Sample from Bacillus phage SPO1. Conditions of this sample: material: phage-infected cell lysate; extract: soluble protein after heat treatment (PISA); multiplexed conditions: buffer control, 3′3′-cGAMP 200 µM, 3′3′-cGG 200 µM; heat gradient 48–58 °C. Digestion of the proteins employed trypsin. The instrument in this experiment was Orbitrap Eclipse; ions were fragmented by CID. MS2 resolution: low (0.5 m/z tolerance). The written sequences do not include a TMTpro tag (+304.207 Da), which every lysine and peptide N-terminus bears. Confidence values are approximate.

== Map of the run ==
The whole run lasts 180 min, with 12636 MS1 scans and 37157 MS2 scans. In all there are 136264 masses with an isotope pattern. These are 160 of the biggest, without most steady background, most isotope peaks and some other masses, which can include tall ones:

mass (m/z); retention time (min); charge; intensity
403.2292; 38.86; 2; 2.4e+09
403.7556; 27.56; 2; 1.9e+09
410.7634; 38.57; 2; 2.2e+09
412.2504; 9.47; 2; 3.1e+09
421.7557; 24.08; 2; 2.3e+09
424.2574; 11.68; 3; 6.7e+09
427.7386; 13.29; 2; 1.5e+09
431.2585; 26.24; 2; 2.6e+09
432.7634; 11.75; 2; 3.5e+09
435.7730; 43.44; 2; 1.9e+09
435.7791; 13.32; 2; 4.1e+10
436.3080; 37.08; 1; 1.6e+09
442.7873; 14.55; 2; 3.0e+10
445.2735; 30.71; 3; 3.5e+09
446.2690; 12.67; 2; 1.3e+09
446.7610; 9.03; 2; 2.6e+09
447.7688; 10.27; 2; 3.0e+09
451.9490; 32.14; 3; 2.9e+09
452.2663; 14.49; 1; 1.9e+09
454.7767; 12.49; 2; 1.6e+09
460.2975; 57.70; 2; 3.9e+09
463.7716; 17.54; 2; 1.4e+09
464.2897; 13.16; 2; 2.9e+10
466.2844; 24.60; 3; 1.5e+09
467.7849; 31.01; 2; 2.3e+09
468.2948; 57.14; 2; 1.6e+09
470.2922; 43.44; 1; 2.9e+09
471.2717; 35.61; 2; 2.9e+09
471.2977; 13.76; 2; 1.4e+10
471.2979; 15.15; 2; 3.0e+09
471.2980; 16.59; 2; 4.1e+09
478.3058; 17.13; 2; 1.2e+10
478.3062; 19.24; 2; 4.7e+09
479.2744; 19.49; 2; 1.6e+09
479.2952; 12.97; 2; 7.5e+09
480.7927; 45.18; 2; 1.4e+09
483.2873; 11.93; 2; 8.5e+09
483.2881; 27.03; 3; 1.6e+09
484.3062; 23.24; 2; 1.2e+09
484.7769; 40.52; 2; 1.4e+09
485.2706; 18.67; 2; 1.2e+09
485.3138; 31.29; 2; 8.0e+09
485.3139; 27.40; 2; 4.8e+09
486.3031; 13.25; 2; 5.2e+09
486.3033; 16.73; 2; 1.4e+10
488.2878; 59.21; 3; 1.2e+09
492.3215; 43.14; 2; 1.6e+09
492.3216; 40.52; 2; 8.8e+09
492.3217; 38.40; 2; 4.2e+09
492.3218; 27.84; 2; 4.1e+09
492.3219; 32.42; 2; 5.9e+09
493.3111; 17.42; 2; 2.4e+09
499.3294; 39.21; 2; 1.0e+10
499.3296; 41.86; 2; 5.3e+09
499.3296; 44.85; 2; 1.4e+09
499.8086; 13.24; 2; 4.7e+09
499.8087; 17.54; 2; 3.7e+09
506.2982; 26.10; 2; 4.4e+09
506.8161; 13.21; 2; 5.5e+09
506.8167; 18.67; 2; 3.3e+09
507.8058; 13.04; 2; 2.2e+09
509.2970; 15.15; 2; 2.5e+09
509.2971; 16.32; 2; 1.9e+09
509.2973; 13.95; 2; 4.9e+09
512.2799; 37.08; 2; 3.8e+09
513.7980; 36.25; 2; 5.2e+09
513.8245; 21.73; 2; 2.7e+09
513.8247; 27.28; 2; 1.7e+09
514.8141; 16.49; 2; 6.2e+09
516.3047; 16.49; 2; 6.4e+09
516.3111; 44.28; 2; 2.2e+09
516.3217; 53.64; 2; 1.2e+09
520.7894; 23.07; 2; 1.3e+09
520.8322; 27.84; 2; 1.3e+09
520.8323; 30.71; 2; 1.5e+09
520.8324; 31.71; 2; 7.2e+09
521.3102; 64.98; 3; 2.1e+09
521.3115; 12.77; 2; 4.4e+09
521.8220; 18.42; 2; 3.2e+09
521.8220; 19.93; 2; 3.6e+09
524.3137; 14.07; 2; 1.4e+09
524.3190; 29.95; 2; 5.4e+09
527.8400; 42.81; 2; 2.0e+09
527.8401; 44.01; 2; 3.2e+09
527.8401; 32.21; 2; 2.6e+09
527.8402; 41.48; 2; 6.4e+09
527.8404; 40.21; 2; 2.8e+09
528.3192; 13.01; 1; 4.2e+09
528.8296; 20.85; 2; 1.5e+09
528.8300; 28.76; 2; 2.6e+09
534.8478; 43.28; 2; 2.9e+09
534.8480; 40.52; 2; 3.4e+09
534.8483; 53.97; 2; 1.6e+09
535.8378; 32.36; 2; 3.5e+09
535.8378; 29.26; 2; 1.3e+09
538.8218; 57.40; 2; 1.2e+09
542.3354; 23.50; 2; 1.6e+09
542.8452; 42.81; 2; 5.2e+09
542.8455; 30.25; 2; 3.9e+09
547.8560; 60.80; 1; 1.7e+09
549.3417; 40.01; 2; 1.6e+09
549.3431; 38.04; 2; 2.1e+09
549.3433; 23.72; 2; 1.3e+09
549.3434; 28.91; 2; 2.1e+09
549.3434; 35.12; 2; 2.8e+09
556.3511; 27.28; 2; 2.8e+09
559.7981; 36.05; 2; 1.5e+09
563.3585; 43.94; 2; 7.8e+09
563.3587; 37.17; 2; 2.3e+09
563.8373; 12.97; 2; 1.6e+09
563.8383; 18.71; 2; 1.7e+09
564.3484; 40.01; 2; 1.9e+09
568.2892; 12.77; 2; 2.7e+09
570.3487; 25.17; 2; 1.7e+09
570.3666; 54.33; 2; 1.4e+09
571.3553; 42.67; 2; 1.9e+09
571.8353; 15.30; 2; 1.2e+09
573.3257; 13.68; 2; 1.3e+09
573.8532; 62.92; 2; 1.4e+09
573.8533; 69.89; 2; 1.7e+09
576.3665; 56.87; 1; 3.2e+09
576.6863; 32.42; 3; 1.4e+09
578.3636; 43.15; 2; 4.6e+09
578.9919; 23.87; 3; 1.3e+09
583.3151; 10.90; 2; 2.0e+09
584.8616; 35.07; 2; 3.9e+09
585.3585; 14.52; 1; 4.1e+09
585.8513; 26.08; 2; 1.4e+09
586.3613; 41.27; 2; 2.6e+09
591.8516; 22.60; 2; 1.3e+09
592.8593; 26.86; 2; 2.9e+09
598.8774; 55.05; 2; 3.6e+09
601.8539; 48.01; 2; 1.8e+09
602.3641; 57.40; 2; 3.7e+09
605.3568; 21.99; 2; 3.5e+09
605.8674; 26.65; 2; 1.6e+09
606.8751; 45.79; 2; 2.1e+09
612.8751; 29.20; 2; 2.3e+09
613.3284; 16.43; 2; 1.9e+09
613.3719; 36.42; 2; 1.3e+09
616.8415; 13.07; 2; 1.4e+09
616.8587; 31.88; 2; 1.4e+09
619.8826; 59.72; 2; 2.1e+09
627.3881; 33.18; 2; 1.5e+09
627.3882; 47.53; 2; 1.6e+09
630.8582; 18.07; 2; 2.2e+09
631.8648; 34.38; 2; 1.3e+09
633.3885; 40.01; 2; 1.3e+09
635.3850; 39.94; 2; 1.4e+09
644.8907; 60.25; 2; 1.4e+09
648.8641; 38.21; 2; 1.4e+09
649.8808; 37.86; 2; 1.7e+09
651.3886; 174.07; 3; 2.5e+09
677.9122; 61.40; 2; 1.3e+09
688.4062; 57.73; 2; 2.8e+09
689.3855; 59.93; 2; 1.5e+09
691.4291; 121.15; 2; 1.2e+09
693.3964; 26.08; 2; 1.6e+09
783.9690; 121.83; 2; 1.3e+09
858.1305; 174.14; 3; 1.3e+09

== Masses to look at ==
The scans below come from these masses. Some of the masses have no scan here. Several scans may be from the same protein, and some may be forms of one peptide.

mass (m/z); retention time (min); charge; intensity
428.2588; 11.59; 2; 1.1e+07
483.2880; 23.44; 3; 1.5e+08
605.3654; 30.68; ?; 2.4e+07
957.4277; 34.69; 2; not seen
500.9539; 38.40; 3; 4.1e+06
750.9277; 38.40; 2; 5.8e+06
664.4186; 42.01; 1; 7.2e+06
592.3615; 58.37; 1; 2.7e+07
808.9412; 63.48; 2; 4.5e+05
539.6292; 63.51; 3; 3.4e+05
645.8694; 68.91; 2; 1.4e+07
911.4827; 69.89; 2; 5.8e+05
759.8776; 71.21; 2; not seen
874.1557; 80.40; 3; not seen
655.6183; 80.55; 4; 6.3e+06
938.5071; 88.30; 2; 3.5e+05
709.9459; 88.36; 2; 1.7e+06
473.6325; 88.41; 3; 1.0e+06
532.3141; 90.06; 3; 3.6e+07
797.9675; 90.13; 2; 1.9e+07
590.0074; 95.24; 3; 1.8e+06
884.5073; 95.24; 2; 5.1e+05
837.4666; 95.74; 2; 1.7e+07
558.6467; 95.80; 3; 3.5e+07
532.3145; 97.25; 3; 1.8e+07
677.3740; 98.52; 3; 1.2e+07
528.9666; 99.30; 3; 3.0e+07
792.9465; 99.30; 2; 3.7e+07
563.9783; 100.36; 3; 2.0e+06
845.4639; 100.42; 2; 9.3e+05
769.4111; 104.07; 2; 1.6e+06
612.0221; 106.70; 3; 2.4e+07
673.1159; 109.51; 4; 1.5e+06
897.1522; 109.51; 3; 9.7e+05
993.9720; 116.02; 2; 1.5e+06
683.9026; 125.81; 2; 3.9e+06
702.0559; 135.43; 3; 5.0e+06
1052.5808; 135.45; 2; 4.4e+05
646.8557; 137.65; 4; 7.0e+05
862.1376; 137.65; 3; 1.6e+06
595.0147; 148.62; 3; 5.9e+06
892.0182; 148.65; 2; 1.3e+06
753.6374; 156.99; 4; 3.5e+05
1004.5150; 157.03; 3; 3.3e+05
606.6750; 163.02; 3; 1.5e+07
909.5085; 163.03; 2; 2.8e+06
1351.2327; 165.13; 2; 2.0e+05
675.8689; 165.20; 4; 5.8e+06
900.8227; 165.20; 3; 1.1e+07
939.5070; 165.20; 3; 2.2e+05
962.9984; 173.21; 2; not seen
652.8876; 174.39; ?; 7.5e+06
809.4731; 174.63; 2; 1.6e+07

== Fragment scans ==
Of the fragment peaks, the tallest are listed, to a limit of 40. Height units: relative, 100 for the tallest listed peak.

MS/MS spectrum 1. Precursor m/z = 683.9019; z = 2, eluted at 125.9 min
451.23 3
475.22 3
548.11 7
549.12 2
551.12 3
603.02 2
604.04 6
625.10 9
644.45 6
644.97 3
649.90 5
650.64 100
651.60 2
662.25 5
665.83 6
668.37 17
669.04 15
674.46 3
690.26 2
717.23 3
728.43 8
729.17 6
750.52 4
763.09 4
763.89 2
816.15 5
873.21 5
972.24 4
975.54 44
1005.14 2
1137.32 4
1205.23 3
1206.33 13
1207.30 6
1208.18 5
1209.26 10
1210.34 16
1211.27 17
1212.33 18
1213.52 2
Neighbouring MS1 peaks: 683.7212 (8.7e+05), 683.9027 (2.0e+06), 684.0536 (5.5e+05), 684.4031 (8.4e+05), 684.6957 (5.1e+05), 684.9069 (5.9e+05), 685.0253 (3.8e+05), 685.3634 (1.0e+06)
Annotation: 551.12 = y5; 604.04 = b3; 649.90 = y6; 717.23 = b4; 763.09 = y7; 816.15 = b5; 873.21 = b6; 972.24 = b7; 1005.14 = y9
Interpretation: GLELVGVGYR (99%)

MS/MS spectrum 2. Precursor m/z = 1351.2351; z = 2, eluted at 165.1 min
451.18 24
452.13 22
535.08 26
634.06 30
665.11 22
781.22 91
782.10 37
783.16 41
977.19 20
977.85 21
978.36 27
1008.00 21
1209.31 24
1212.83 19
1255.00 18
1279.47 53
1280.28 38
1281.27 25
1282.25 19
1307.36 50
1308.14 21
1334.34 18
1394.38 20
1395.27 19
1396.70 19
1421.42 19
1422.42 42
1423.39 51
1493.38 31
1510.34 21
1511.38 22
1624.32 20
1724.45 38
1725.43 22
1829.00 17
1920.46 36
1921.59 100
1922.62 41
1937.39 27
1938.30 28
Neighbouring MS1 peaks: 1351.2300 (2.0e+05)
Annotation: 451.18 = y1; 535.08 = b2; 634.06 = b3; 665.11 = y3; 781.22 = b4; 782.10 = b4 isotope; 977.19 = b6; 1279.47 = y9; 1280.28 = y9 isotope; 1394.38 = y10; 1395.27 = y10 isotope; 1421.42 = b10
Interpretation: TEVFPVTIDDASNQDVTIK via the M+1 peak (85%) / TEVFPVTIDDASN[Deamidated]QDVTIK (10%)

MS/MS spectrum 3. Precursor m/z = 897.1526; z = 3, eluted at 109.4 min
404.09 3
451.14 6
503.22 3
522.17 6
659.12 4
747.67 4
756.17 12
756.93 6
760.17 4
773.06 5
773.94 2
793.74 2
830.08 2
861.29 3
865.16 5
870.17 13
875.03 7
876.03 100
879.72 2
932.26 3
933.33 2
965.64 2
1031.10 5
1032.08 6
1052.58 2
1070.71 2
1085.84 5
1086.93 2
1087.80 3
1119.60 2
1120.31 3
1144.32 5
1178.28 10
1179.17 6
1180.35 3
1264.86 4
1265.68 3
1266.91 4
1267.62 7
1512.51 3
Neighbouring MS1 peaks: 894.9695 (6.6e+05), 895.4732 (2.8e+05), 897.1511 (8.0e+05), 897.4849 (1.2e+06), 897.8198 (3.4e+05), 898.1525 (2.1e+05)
Annotation: 404.09 = b1; 451.14 = y1; 503.22 = b2; 522.17 = y2; 659.12 = y3; 756.17 = y11++ or y4-NH3; 760.17 = b5; 773.06 = y4; 773.94 = y4 isotope; 870.17 = y13-H2O++; 875.03 = b6; 932.26 = b7; 1178.28 = b9; 1179.17 = b9 isotope
Interpretation: VVAADDGVM[Oxidation]PQTVEAINHAK (99%)

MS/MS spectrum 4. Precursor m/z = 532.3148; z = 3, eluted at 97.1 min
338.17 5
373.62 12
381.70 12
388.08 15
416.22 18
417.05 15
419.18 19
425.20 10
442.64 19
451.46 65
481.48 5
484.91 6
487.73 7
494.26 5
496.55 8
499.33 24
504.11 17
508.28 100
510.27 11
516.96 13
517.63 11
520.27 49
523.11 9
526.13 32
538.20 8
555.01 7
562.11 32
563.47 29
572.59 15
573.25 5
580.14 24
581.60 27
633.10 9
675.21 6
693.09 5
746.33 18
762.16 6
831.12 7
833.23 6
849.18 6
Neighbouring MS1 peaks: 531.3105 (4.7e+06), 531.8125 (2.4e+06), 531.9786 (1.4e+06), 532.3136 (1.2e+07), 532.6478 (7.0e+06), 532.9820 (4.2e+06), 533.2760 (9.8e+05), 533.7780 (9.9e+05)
Annotation: 451.46 = y1; 508.28 = y2; 516.96 = y7++; 563.47 = b2; 581.60 = y8++
Interpretation: EEISNLPGK (55%) / anything else (45%)

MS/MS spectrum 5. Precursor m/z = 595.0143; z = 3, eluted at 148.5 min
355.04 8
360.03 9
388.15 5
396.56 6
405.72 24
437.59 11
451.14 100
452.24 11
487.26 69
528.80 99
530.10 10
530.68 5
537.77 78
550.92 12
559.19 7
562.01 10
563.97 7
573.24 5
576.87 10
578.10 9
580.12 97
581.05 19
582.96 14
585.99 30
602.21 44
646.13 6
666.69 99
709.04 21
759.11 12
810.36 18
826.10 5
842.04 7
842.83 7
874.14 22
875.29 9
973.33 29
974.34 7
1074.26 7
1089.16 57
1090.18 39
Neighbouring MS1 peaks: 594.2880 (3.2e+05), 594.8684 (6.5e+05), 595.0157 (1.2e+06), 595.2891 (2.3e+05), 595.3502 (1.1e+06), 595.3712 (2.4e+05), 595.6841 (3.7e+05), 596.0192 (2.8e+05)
Annotation: 355.04 = y3++; 405.72 = y4++; 437.59 = b5++; 451.14 = y1; 452.24 = y1 isotope; 487.26 = b6++; 528.80 = b7-H2O++; 537.77 = b7++; 562.01 = y2-H2O; 580.12 = y2; 581.05 = y2 isotope; 602.21 = b8++; 646.13 = b3; 666.69 = b9++; 709.04 = y3; 759.11 = b4; 810.36 = y4; 874.14 = b5; 875.29 = b5 isotope; 973.33 = b6; 974.34 = b6 isotope; 1074.26 = b7
Interpretation: VELLDVTEEK (99%)

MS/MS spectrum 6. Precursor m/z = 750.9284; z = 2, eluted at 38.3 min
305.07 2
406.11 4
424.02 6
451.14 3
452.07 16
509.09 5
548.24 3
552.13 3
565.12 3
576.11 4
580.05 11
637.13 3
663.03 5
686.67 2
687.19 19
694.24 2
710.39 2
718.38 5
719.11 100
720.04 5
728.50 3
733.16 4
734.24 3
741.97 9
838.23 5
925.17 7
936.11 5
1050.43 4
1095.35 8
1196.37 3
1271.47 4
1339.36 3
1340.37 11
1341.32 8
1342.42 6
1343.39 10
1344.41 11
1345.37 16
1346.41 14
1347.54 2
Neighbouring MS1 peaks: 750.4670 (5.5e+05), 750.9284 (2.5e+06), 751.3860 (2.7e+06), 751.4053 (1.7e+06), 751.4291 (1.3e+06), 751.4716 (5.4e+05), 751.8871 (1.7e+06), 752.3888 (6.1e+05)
Annotation: 406.11 = b1; 451.14 = y1; 565.12 = y2; 576.11 = b3; 663.03 = b4; 694.24 = y3; 741.97 = precursor-H2O++; 838.23 = y5; 925.17 = y6; 936.11 = b7; 1050.43 = b8; 1095.35 = y8
Interpretation: TGLSGSENK (90%)

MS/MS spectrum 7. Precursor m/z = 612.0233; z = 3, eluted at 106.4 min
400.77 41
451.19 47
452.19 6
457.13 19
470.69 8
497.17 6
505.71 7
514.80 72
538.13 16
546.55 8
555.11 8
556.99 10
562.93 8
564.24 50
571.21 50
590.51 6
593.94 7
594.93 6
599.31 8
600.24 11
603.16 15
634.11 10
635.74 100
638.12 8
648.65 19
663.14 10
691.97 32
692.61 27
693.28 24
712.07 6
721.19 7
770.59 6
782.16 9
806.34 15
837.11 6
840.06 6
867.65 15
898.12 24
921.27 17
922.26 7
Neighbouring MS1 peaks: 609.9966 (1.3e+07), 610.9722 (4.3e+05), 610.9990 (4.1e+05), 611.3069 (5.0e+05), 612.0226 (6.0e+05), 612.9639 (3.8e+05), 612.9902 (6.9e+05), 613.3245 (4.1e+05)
Annotation: 400.77 = b4++; 451.19 = y1; 457.13 = b5++; 505.71 = b6-H2O++; 514.80 = b6++; 564.24 = y2; 571.21 = b7++; 635.74 = b8++; 663.14 = b3; 693.28 = y3; 806.34 = y4; 921.27 = y5; 922.26 = y5 isotope
Interpretation: QTEHLDLELK (99%)

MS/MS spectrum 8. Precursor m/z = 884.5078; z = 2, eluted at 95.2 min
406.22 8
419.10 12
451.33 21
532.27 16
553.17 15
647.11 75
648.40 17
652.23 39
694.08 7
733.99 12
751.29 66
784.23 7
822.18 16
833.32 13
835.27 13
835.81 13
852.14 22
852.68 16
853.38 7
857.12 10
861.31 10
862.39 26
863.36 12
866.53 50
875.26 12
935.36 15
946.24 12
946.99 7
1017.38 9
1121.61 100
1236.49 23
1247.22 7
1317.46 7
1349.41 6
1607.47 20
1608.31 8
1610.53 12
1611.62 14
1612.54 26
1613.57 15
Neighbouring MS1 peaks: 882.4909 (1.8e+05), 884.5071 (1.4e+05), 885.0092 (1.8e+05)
Annotation: 419.10 = b1; 451.33 = y1; 532.27 = b2; 647.11 = b3; 694.08 = y3; 751.29 = y4; 822.18 = y5; 833.32 = b5; 875.26 = precursor-H2O++; 935.36 = y6; 946.24 = b6; 1017.38 = b7; 1121.61 = y8; 1236.49 = y9; 1317.46 = b10; 1349.41 = y10
Interpretation: NLN[Deamidated]SVLAGNEK (99%)

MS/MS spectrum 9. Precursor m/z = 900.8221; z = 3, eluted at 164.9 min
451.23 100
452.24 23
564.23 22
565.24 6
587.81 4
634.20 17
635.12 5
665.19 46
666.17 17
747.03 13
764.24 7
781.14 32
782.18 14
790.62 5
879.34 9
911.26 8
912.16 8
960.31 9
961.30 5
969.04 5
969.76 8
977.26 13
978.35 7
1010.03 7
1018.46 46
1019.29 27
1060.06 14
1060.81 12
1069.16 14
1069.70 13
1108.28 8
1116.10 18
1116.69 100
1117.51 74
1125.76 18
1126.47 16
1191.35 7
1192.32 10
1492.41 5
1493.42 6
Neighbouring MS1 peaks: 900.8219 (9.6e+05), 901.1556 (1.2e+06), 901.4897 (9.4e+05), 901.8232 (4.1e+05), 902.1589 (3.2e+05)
Annotation: 451.23 = y1; 452.24 = y1 isotope; 564.23 = y2; 565.24 = y2 isotope; 634.20 = b3; 635.12 = b3 isotope; 665.19 = y3; 666.17 = y3 isotope; 747.03 = b11++; 764.24 = y4; 781.14 = b4; 782.18 = b4 isotope; 790.62 = b12++; 879.34 = y5; 911.26 = b14++; 969.04 = b15++; 977.26 = b6; 978.35 = b6 isotope; 1018.46 = b16++; 1060.06 = b17-H2O++; 1069.16 = b17++; 1116.69 = b18-H2O++; 1125.76 = b18++
Interpretation: TEVFPVTIDDASNQDVTIK (99%)

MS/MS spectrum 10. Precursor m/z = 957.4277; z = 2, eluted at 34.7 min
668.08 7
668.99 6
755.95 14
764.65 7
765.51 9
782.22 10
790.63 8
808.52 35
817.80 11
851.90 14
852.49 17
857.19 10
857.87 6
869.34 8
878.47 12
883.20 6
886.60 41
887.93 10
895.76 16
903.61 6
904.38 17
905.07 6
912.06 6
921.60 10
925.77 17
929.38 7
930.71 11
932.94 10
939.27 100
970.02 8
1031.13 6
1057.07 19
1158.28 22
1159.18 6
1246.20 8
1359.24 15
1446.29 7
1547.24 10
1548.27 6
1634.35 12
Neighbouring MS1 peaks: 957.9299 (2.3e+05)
Annotation: 668.08 = b3; 755.95 = y8; 782.22 = b4; 857.19 = y9; 883.20 = b5; 970.02 = b6; 1031.13 = y11; 1057.07 = b7; 1158.28 = b8; 1159.18 = b8 isotope; 1246.20 = y13; 1359.24 = b10; 1446.29 = b11; 1547.24 = b12; 1548.27 = b12 isotope; 1634.35 = b13
Interpretation: DTFNTSSTSNSTSSSS (99%)

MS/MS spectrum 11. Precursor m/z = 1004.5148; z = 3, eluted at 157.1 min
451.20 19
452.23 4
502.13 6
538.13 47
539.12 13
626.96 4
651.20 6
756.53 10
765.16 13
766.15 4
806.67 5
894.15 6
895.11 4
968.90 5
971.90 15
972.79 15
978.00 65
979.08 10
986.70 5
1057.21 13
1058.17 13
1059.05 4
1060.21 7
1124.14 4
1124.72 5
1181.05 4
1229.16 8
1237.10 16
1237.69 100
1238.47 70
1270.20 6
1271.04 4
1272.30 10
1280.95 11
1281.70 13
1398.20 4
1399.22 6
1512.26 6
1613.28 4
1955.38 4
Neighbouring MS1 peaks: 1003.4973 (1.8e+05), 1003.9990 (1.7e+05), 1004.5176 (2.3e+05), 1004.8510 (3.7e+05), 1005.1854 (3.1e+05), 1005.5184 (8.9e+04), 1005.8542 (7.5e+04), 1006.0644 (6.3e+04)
Annotation: 451.20 = y1; 452.23 = y1 isotope; 538.13 = y2; 539.12 = y2 isotope; 651.20 = y3; 756.53 = b10++; 765.16 = y4; 766.15 = y4 isotope; 806.67 = b11++; 894.15 = y5; 895.11 = y5 isotope; 968.90 = b14-H2O++; 978.00 = b14++; 1057.21 = y6; 1124.14 = b16++; 1124.72 = y16++; 1237.69 = b18++; 1270.20 = b8; 1271.04 = b8 isotope; 1272.30 = b19-H2O++ or b19-NH3++; 1280.95 = b19++; 1398.20 = b9
Interpretation: ELSEQESYQLTDQVYENISK (99%)

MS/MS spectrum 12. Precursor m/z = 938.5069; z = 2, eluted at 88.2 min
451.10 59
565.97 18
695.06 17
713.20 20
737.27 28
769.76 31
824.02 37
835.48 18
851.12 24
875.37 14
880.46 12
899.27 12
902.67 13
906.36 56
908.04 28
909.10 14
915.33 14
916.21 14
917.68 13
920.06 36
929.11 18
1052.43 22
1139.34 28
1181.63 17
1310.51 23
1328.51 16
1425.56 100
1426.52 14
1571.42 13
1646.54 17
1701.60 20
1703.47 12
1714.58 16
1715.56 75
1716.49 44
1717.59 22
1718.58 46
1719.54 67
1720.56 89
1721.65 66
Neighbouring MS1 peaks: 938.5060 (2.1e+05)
Annotation: 451.10 = y3; 565.97 = y4; 695.06 = y5; 713.20 = b6++; 737.27 = b1; 769.76 = b7++; 824.02 = y6; 906.36 = b2-NH3; 929.11 = precursor-H2O++; 1052.43 = b3; 1139.34 = y8; 1181.63 = b4; 1310.51 = b5; 1425.56 = b6; 1426.52 = b6 isotope; 1701.60 = b8
Interpretation: KWEEEDIYR (99%)

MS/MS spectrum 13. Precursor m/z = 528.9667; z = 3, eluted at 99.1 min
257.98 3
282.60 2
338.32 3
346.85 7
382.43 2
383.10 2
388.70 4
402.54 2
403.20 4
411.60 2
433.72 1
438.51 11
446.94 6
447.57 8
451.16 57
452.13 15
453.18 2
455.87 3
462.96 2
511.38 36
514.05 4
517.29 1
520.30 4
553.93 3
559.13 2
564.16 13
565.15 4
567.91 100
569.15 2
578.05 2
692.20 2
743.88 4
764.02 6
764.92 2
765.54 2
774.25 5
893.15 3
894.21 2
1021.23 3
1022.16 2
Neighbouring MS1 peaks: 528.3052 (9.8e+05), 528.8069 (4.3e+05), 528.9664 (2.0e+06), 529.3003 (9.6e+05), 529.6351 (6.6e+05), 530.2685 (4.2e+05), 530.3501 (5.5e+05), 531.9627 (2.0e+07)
Annotation: 382.43 = b4++; 438.51 = b5-H2O++ or b5-NH3++; 447.57 = b5++; 451.16 = y1; 452.13 = y1 isotope; 511.38 = b6++; 564.16 = y2; 565.15 = y2 isotope; 567.91 = b7++; 578.05 = b3; 764.02 = b4; 764.92 = b4 isotope; 893.15 = b5; 894.21 = b5 isotope; 1021.23 = b6; 1022.16 = b6 isotope
Interpretation: DTGWEQIK (99%)

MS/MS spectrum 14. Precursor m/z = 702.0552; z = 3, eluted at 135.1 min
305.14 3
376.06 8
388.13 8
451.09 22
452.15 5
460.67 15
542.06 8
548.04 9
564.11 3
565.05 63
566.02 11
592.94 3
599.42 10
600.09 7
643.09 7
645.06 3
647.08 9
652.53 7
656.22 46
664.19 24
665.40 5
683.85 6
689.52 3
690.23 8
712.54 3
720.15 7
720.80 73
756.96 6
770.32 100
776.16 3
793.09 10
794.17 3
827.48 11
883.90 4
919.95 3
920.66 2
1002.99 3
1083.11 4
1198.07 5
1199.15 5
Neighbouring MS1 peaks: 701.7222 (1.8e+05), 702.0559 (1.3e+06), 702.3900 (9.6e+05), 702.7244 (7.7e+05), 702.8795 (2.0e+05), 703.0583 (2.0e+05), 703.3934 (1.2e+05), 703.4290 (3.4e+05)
Annotation: 376.06 = b1; 451.09 = y1; 452.15 = y1 isotope; 460.67 = b6++; 542.06 = b7++; 548.04 = y2-NH3; 565.05 = y2; 566.02 = y2 isotope; 599.42 = b8++; 643.09 = b4; 647.08 = y3-NH3 or b9-H2O++; 656.22 = b9++; 664.19 = y3; 720.80 = b10++; 770.32 = b11++; 776.16 = y4-NH3; 793.09 = y4; 794.17 = y4 isotope; 827.48 = b12++
Interpretation: APAVNYYDLEVNK (99%)

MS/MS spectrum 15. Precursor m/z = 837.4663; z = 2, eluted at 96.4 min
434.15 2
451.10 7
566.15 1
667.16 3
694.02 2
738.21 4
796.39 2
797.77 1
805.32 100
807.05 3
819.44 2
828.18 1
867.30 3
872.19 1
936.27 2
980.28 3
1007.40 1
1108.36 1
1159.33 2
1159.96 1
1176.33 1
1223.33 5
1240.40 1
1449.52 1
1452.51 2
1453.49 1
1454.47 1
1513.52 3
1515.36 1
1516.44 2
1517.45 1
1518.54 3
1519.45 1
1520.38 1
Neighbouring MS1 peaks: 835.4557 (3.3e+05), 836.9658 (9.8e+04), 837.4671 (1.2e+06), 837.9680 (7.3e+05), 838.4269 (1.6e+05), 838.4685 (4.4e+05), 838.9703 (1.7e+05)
Annotation: 451.10 = y1; 566.15 = y2; 667.16 = y3; 694.02 = b3; 738.21 = y4; 807.05 = b4; 867.30 = y5; 980.28 = y6; 1223.33 = b8
Interpretation: EM[Oxidation]ILEATDK (99%)

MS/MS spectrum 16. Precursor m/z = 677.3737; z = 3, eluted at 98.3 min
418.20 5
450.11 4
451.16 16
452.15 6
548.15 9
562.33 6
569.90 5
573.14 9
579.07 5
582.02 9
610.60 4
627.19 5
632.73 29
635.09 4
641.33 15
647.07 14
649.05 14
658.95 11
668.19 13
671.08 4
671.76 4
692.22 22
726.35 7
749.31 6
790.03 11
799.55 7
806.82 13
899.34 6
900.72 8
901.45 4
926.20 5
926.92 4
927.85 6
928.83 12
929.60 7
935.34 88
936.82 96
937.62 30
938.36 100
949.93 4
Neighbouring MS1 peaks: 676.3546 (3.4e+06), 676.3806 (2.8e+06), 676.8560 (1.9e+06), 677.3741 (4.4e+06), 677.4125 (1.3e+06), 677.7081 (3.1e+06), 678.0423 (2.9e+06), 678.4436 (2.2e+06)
Annotation: none
Interpretation: none found

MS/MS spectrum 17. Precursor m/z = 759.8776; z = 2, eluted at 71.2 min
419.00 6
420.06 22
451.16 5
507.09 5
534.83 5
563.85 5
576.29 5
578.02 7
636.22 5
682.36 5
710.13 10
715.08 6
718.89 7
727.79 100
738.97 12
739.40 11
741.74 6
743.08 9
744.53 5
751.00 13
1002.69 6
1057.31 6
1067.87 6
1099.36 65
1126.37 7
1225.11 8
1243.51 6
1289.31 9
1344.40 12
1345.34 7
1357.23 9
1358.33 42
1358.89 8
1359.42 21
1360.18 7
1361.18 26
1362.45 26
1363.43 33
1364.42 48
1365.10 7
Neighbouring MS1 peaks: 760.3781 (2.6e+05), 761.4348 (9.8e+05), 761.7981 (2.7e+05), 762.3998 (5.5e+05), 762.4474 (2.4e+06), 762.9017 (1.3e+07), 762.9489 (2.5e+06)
Annotation: 420.06 = b1; 507.09 = b2; 576.29 = b3-H2O; 682.36 = y6; 738.97 = y7; 751.00 = precursor-H2O++; 1057.31 = b7; 1099.36 = y10; 1126.37 = b8-H2O; 1243.51 = b9; 1344.40 = b10; 1345.34 = b10 isotope
Interpretation: DSSWGGYSVTR (99%)

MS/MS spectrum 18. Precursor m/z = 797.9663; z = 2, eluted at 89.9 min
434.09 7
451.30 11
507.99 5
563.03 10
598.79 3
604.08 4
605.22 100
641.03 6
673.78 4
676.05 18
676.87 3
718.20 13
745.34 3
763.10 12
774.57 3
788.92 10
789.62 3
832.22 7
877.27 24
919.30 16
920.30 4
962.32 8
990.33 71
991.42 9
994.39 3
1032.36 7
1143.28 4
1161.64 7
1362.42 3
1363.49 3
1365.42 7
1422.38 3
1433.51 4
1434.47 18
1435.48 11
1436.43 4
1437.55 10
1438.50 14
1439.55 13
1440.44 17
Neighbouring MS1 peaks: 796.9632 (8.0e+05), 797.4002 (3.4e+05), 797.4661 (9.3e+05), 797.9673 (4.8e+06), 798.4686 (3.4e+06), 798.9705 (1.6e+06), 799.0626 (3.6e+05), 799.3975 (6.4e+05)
Annotation: 451.30 = y1 or y6-H2O++; 507.99 = y2; 563.03 = b2; 605.22 = y3; 676.05 = b3; 676.87 = b3 isotope; 718.20 = y4; 745.34 = b4-H2O; 763.10 = b4; 788.92 = precursor-H2O++; 832.22 = y5; 877.27 = b5; 919.30 = y6; 920.30 = y6 isotope; 962.32 = a6; 990.33 = b6; 991.42 = b6 isotope; 1032.36 = y7; 1143.28 = y8-H2O
Interpretation: EEISNLPGK (99%)

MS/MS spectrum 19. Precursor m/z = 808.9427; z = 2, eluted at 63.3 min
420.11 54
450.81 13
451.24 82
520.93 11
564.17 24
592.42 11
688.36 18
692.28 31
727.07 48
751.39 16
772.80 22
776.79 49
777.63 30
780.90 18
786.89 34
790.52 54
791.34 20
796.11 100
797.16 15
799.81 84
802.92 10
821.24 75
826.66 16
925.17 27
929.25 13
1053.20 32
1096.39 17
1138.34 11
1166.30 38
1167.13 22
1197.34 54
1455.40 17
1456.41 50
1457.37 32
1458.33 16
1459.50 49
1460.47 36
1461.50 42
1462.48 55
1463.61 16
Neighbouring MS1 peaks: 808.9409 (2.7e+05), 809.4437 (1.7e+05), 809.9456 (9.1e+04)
Relative to scan 13, this peptide measures about 31.99 Da heavier. The peaks in common include scan 13's y1 and y2. Shifted by that mass: scan 13's b4 to 796.11, b5 to 925.17, b6 to 1053.20.
Annotation: 420.11 = b1; 451.24 = y1; 520.93 = b2; 564.17 = y2; 692.28 = y3; 796.11 = b4; 797.16 = b4 isotope; 799.81 = precursor-H2O++; 821.24 = y4; 925.17 = b5; 1053.20 = b6; 1096.39 = y6; 1138.34 = a7; 1166.30 = b7; 1167.13 = b7 isotope; 1197.34 = y7
Interpretation: DTGW[Dioxidation]EQIK (85%) / anything else (15%)

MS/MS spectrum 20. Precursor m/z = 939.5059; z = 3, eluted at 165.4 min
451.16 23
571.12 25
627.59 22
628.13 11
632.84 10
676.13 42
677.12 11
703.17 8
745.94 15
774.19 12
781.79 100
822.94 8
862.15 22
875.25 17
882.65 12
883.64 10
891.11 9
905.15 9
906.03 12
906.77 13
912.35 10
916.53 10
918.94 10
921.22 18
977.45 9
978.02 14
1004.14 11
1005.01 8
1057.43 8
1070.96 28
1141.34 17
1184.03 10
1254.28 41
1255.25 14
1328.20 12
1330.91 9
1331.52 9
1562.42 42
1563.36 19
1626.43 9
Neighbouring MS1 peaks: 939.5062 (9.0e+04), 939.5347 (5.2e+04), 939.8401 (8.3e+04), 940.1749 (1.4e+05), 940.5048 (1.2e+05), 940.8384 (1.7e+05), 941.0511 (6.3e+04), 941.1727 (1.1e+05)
Annotation: 451.16 = y1; 571.12 = b8++; 627.59 = b9++; 676.13 = y3; 677.12 = y3 isotope; 703.17 = b4; 774.19 = b5; 781.79 = y10++; 862.15 = y4; 875.25 = b6; 906.77 = y12++; 978.02 = b15++; 1004.14 = b7; 1005.01 = b7 isotope; 1057.43 = y15++; 1070.96 = b16++; 1141.34 = b8; 1184.03 = b18++; 1254.28 = b9; 1255.25 = b9 isotope; 1562.42 = y10; 1563.36 = y10 isotope
Interpretation: DALVATEHLPPYEDVWPQK (99%)

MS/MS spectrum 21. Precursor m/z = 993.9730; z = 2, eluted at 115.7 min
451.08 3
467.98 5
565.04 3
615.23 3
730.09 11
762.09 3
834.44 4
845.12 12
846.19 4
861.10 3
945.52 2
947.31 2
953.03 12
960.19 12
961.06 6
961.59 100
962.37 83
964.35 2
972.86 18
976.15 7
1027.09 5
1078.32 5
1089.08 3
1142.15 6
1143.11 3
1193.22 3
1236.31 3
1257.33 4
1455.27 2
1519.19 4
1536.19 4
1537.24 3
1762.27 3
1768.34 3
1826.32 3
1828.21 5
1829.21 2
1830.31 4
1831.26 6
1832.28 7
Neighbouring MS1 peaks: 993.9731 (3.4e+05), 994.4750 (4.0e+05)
Annotation: 451.08 = y1; 467.98 = b1; 565.04 = y2; 615.23 = b2; 730.09 = b3; 845.12 = b4; 846.19 = b4 isotope; 960.19 = b5; 961.06 = b5 isotope; 1089.08 = b6; 1142.15 = y6; 1143.11 = y6 isotope; 1236.31 = b7; 1257.33 = y7
Interpretation: YFDDDEM[Oxidation]WNK (99%)

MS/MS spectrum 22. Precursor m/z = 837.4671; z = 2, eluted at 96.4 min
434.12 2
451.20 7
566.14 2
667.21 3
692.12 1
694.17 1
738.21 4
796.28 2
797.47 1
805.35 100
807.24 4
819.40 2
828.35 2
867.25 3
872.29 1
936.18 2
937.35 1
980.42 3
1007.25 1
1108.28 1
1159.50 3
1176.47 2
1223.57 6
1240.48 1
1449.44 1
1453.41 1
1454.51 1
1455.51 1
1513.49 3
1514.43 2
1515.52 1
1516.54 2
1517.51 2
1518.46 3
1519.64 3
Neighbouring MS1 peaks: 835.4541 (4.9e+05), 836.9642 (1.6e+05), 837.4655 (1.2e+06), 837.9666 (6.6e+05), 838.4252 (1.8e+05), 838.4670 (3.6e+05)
Same precursor as scan 15 and at about the same time. The peaks in common include scan 15's b3, b4, y1, y2, y3, y4, y5 and y6.
Annotation: 451.20 = y1; 566.14 = y2; 667.21 = y3; 694.17 = b3; 738.21 = y4; 807.24 = b4; 867.25 = y5; 936.18 = b5; 937.35 = b5 isotope; 980.42 = y6
Interpretation: EM[Oxidation]ILEATDK (99%)

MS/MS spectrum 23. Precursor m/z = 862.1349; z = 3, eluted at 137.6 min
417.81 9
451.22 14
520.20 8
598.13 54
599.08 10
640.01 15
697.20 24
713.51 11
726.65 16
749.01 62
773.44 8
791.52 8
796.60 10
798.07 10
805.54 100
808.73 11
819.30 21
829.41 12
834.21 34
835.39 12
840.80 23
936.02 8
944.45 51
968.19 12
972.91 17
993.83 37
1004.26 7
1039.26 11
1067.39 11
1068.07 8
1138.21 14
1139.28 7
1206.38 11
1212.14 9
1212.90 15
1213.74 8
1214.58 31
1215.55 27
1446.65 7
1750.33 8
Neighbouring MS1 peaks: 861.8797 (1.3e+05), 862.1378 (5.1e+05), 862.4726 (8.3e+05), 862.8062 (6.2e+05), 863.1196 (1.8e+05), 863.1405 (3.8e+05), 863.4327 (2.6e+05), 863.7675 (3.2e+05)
Annotation: 417.81 = y4++; 451.22 = y1; 520.20 = b8++; 598.13 = y2; 599.08 = y2 isotope; 640.01 = b3; 697.20 = y3; 726.65 = b12++; 773.44 = y11++; 798.07 = b5; 808.73 = y12++; 819.30 = b14++; 834.21 = y4; 835.39 = y4 isotope; 944.45 = b16++; 968.19 = b7; 972.91 = y16++; 993.83 = b17++; 1004.26 = y6; 1039.26 = b8; 1067.39 = b18++; 1138.21 = b9; 1139.28 = b9 isotope; 1446.65 = y10
Interpretation: GYDSAGIAVANEQGIHVFK (99%)

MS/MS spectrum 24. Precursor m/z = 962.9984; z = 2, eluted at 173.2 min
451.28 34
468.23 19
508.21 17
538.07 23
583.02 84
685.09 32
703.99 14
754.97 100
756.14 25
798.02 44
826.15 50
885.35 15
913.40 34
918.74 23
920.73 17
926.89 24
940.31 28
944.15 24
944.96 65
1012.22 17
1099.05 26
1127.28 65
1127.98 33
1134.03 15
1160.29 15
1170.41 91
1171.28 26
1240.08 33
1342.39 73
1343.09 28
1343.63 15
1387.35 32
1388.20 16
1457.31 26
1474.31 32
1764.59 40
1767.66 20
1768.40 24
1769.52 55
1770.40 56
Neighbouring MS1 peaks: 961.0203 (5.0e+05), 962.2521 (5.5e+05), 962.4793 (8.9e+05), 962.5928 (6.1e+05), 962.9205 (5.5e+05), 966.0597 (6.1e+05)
Annotation: 451.28 = y1; 468.23 = b1; 538.07 = y2; 583.02 = b2; 685.09 = y3; 754.97 = b4; 756.14 = b4 isotope; 798.02 = y4; 826.15 = b5; 913.40 = y5; 1012.22 = b6; 1127.28 = b7; 1170.41 = y7; 1171.28 = y7 isotope; 1342.39 = y9; 1387.35 = b9; 1388.20 = b9 isotope; 1457.31 = y10; 1474.31 = b10
Interpretation: YDGDAWDIFSK (99%)

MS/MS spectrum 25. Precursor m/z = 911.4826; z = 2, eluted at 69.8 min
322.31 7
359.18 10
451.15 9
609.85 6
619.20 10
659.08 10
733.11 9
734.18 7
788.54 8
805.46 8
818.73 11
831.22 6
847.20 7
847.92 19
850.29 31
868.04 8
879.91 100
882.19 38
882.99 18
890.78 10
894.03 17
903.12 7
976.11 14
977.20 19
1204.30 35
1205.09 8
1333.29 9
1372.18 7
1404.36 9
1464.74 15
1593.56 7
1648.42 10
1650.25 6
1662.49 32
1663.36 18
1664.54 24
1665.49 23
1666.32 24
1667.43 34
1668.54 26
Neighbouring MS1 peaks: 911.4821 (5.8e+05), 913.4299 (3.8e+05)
Annotation: 359.18 = y3; 619.20 = b3; 733.11 = b4; 976.11 = y9
Interpretation: NAENISSQSVEIAR (90%)

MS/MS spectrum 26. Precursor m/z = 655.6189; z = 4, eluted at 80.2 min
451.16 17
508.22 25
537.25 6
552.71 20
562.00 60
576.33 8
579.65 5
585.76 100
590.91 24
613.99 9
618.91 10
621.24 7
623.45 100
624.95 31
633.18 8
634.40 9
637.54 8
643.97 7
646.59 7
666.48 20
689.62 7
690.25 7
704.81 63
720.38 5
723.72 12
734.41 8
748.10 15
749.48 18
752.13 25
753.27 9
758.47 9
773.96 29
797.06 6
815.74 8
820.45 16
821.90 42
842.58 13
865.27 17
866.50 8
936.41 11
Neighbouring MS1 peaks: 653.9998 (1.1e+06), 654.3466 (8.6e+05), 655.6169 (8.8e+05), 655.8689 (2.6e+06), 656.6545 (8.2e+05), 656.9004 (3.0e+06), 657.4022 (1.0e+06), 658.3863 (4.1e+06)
Annotation: 451.16 = y1; 508.22 = y2; 537.25 = y7++; 562.00 = b10+++; 585.76 = b11+++; 590.91 = b5++; 621.24 = y9++; 623.45 = y3 or b12+++; 624.95 = y12+++; 633.18 = b3; 666.48 = b13+++; 704.81 = b14+++; 723.72 = b15+++; 748.10 = b4; 752.13 = y4; 753.27 = y4 isotope; 773.96 = b9++; 842.58 = b10++; 865.27 = y5; 936.41 = y6 or y12++
Interpretation: VNDDKPTPAHALEDGK (99%)

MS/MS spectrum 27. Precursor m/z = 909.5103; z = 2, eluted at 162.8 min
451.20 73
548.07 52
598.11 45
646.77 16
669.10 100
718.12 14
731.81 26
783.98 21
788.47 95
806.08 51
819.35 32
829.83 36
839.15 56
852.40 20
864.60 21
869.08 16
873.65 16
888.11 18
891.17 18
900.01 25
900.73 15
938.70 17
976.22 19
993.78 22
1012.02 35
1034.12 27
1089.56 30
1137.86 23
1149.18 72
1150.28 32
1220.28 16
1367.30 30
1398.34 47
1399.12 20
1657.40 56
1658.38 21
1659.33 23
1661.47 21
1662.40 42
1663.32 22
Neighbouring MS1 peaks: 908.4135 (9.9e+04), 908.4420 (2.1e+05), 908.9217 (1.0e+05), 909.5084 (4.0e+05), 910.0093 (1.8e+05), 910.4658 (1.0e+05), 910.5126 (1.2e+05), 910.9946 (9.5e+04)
Annotation: 451.20 = y1; 598.11 = y2; 669.10 = y3; 783.98 = y4; 806.08 = b5; 900.01 = precursor-H2O++; 1034.12 = b7; 1149.18 = b8; 1150.28 = b8 isotope; 1220.28 = b9; 1367.30 = b10; 1398.34 = y10
Interpretation: DTLTAVEDAFK (99%)

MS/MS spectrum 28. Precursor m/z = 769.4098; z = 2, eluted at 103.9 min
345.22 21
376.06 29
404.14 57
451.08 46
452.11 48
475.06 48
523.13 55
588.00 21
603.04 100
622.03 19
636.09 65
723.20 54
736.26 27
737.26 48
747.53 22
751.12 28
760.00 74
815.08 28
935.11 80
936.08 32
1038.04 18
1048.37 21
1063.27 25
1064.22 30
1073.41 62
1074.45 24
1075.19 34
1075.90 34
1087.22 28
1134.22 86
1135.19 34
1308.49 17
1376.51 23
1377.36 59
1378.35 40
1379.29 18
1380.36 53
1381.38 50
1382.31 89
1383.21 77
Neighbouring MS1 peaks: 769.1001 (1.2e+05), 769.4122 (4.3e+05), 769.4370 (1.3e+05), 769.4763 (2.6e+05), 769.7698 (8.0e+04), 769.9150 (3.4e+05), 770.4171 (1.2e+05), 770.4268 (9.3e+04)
Annotation: 345.22 = y3; 376.06 = a1; 404.14 = b1; 475.06 = b2; 603.04 = y5; 622.03 = b3; 723.20 = b4; 760.00 = precursor-H2O++; 815.08 = y7; 935.11 = b6; 936.08 = b6 isotope; 1063.27 = y9; 1064.22 = b7; 1134.22 = y10; 1135.19 = y10 isotope
Interpretation: VAFTPDEEIGR (99%)

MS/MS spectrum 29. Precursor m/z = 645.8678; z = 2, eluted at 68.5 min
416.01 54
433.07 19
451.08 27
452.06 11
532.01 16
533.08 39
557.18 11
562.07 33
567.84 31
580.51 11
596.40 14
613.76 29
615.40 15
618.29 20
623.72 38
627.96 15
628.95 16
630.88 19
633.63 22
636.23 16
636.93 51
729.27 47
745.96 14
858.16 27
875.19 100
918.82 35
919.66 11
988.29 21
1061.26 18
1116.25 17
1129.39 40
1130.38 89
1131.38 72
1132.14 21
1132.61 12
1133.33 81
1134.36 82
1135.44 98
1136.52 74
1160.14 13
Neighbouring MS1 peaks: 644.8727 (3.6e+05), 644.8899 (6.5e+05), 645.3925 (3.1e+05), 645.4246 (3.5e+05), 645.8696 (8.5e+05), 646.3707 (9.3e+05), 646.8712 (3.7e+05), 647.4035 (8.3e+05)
Annotation: 416.01 = y4; 433.07 = b1; 562.07 = b2; 636.93 = precursor-H2O++; 729.27 = y7; 858.16 = y8; 875.19 = b5; 988.29 = b6; 1116.25 = b8
Interpretation: QEALEIAGR (98%)

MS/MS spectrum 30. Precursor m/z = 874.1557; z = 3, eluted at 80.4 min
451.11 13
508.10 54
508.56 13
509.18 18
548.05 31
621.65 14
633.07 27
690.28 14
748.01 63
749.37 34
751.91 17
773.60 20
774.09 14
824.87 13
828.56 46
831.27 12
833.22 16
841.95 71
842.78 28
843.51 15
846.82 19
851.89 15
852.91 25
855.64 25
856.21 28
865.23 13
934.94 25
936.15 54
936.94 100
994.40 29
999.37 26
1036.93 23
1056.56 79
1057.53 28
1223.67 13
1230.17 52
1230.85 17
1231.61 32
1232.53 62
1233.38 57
Annotation: 451.11 = y1; 508.10 = y2; 621.65 = y9++; 633.07 = b3; 748.01 = b4; 773.60 = b9++; 833.22 = b10-H2O++; 865.23 = y5; 934.94 = b12++; 936.15 = y6; 936.94 = y12++; 994.40 = y13++; 999.37 = b13++; 1056.56 = b14++
Interpretation: VNDDKPTPAHALEDGK via the M+1 peak (99%)

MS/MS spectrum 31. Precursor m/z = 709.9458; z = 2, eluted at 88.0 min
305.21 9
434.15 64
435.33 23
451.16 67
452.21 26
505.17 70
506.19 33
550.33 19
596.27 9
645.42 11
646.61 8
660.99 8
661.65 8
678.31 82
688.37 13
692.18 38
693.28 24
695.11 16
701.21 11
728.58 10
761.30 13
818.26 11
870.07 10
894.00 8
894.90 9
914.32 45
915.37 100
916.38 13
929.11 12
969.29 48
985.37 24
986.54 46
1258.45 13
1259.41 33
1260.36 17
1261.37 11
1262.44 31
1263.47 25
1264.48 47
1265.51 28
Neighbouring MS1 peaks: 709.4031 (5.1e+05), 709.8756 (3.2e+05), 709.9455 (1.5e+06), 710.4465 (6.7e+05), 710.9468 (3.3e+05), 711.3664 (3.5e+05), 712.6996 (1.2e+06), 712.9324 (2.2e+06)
Annotation: 434.15 = b1; 435.33 = b1 isotope; 451.16 = y1; 452.21 = y1 isotope; 505.17 = b2; 550.33 = y2; 645.42 = y3-H2O; 914.32 = y6; 985.37 = y7
Interpretation: EAPGPLVK (95%)

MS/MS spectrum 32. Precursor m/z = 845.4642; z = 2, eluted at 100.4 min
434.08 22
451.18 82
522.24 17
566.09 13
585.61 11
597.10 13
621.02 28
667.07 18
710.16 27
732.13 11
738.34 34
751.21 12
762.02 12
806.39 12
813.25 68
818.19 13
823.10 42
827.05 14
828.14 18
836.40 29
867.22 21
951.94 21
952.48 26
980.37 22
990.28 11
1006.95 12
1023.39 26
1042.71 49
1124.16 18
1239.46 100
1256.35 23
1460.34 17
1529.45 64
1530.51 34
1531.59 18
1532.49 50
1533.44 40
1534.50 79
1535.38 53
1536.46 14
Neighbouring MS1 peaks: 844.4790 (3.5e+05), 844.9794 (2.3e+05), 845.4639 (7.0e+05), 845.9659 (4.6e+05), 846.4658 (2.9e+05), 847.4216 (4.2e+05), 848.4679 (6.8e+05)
Relative to scan 22, the neutral mass is about 15.99 Da heavier. The peaks in common include that scan's y1, y2, y3, y4, y5 and y6. Shifted by that mass: scan 22's b3 to 710.16, b4 to 823.10, b5 to 952.48.
Annotation: 434.08 = b1; 451.18 = y1; 566.09 = y2; 597.10 = b2; 667.07 = y3; 710.16 = b3; 738.34 = y4; 823.10 = b4; 836.40 = precursor-H2O++; 867.22 = y5; 952.48 = b5; 980.37 = y6; 1023.39 = b6; 1239.46 = b8; 1256.35 = y8
Interpretation: EM[Dioxidation]ILEATDK (90%)

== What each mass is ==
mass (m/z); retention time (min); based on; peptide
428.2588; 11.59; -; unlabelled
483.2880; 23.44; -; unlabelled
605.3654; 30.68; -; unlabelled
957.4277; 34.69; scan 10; DTFNTSSTSNSTSSSS
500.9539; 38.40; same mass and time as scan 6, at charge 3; TGLSGSENK
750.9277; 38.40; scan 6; TGLSGSENK
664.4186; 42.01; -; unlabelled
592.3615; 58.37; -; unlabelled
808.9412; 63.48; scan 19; DTGW[Dioxidation]EQIK
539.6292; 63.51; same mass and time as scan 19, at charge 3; DTGW[Dioxidation]EQIK
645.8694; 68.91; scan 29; QEALEIAGR
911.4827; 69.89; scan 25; NAENISSQSVEIAR
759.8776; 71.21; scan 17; DSSWGGYSVTR
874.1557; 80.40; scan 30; VNDDKPTPAHALEDGK via the M+1 peak
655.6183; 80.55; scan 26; VNDDKPTPAHALEDGK
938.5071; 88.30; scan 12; KWEEEDIYR
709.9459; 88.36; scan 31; EAPGPLVK
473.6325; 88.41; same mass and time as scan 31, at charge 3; EAPGPLVK
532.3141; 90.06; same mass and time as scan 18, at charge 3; EEISNLPGK
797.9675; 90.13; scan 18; EEISNLPGK
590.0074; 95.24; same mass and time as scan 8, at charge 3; NLN[Deamidated]SVLAGNEK
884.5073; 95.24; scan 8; NLN[Deamidated]SVLAGNEK
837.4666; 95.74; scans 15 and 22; EM[Oxidation]ILEATDK
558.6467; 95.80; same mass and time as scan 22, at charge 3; EM[Oxidation]ILEATDK
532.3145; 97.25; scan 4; EEISNLPGK (uncertain)
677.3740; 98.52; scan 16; unlabelled
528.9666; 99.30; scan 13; DTGWEQIK
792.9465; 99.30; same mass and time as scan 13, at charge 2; DTGWEQIK
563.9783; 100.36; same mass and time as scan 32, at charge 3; EM[Dioxidation]ILEATDK
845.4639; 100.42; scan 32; EM[Dioxidation]ILEATDK
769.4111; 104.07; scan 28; VAFTPDEEIGR
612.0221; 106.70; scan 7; QTEHLDLELK
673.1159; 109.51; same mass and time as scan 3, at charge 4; VVAADDGVM[Oxidation]PQTVEAINHAK
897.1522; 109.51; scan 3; VVAADDGVM[Oxidation]PQTVEAINHAK
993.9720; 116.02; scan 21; YFDDDEM[Oxidation]WNK
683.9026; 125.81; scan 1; GLELVGVGYR
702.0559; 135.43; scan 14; APAVNYYDLEVNK
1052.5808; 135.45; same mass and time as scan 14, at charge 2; APAVNYYDLEVNK
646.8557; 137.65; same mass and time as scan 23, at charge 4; GYDSAGIAVANEQGIHVFK
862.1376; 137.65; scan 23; GYDSAGIAVANEQGIHVFK
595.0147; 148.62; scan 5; VELLDVTEEK
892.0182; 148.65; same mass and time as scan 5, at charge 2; VELLDVTEEK
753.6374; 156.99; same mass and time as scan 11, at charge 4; ELSEQESYQLTDQVYENISK
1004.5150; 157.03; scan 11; ELSEQESYQLTDQVYENISK
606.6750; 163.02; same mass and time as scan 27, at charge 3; DTLTAVEDAFK
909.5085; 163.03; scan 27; DTLTAVEDAFK
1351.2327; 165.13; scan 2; TEVFPVTIDDASNQDVTIK via the M+1 peak
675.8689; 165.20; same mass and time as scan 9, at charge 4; TEVFPVTIDDASNQDVTIK
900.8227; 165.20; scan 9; TEVFPVTIDDASNQDVTIK
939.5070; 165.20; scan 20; DALVATEHLPPYEDVWPQK
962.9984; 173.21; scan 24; YDGDAWDIFSK
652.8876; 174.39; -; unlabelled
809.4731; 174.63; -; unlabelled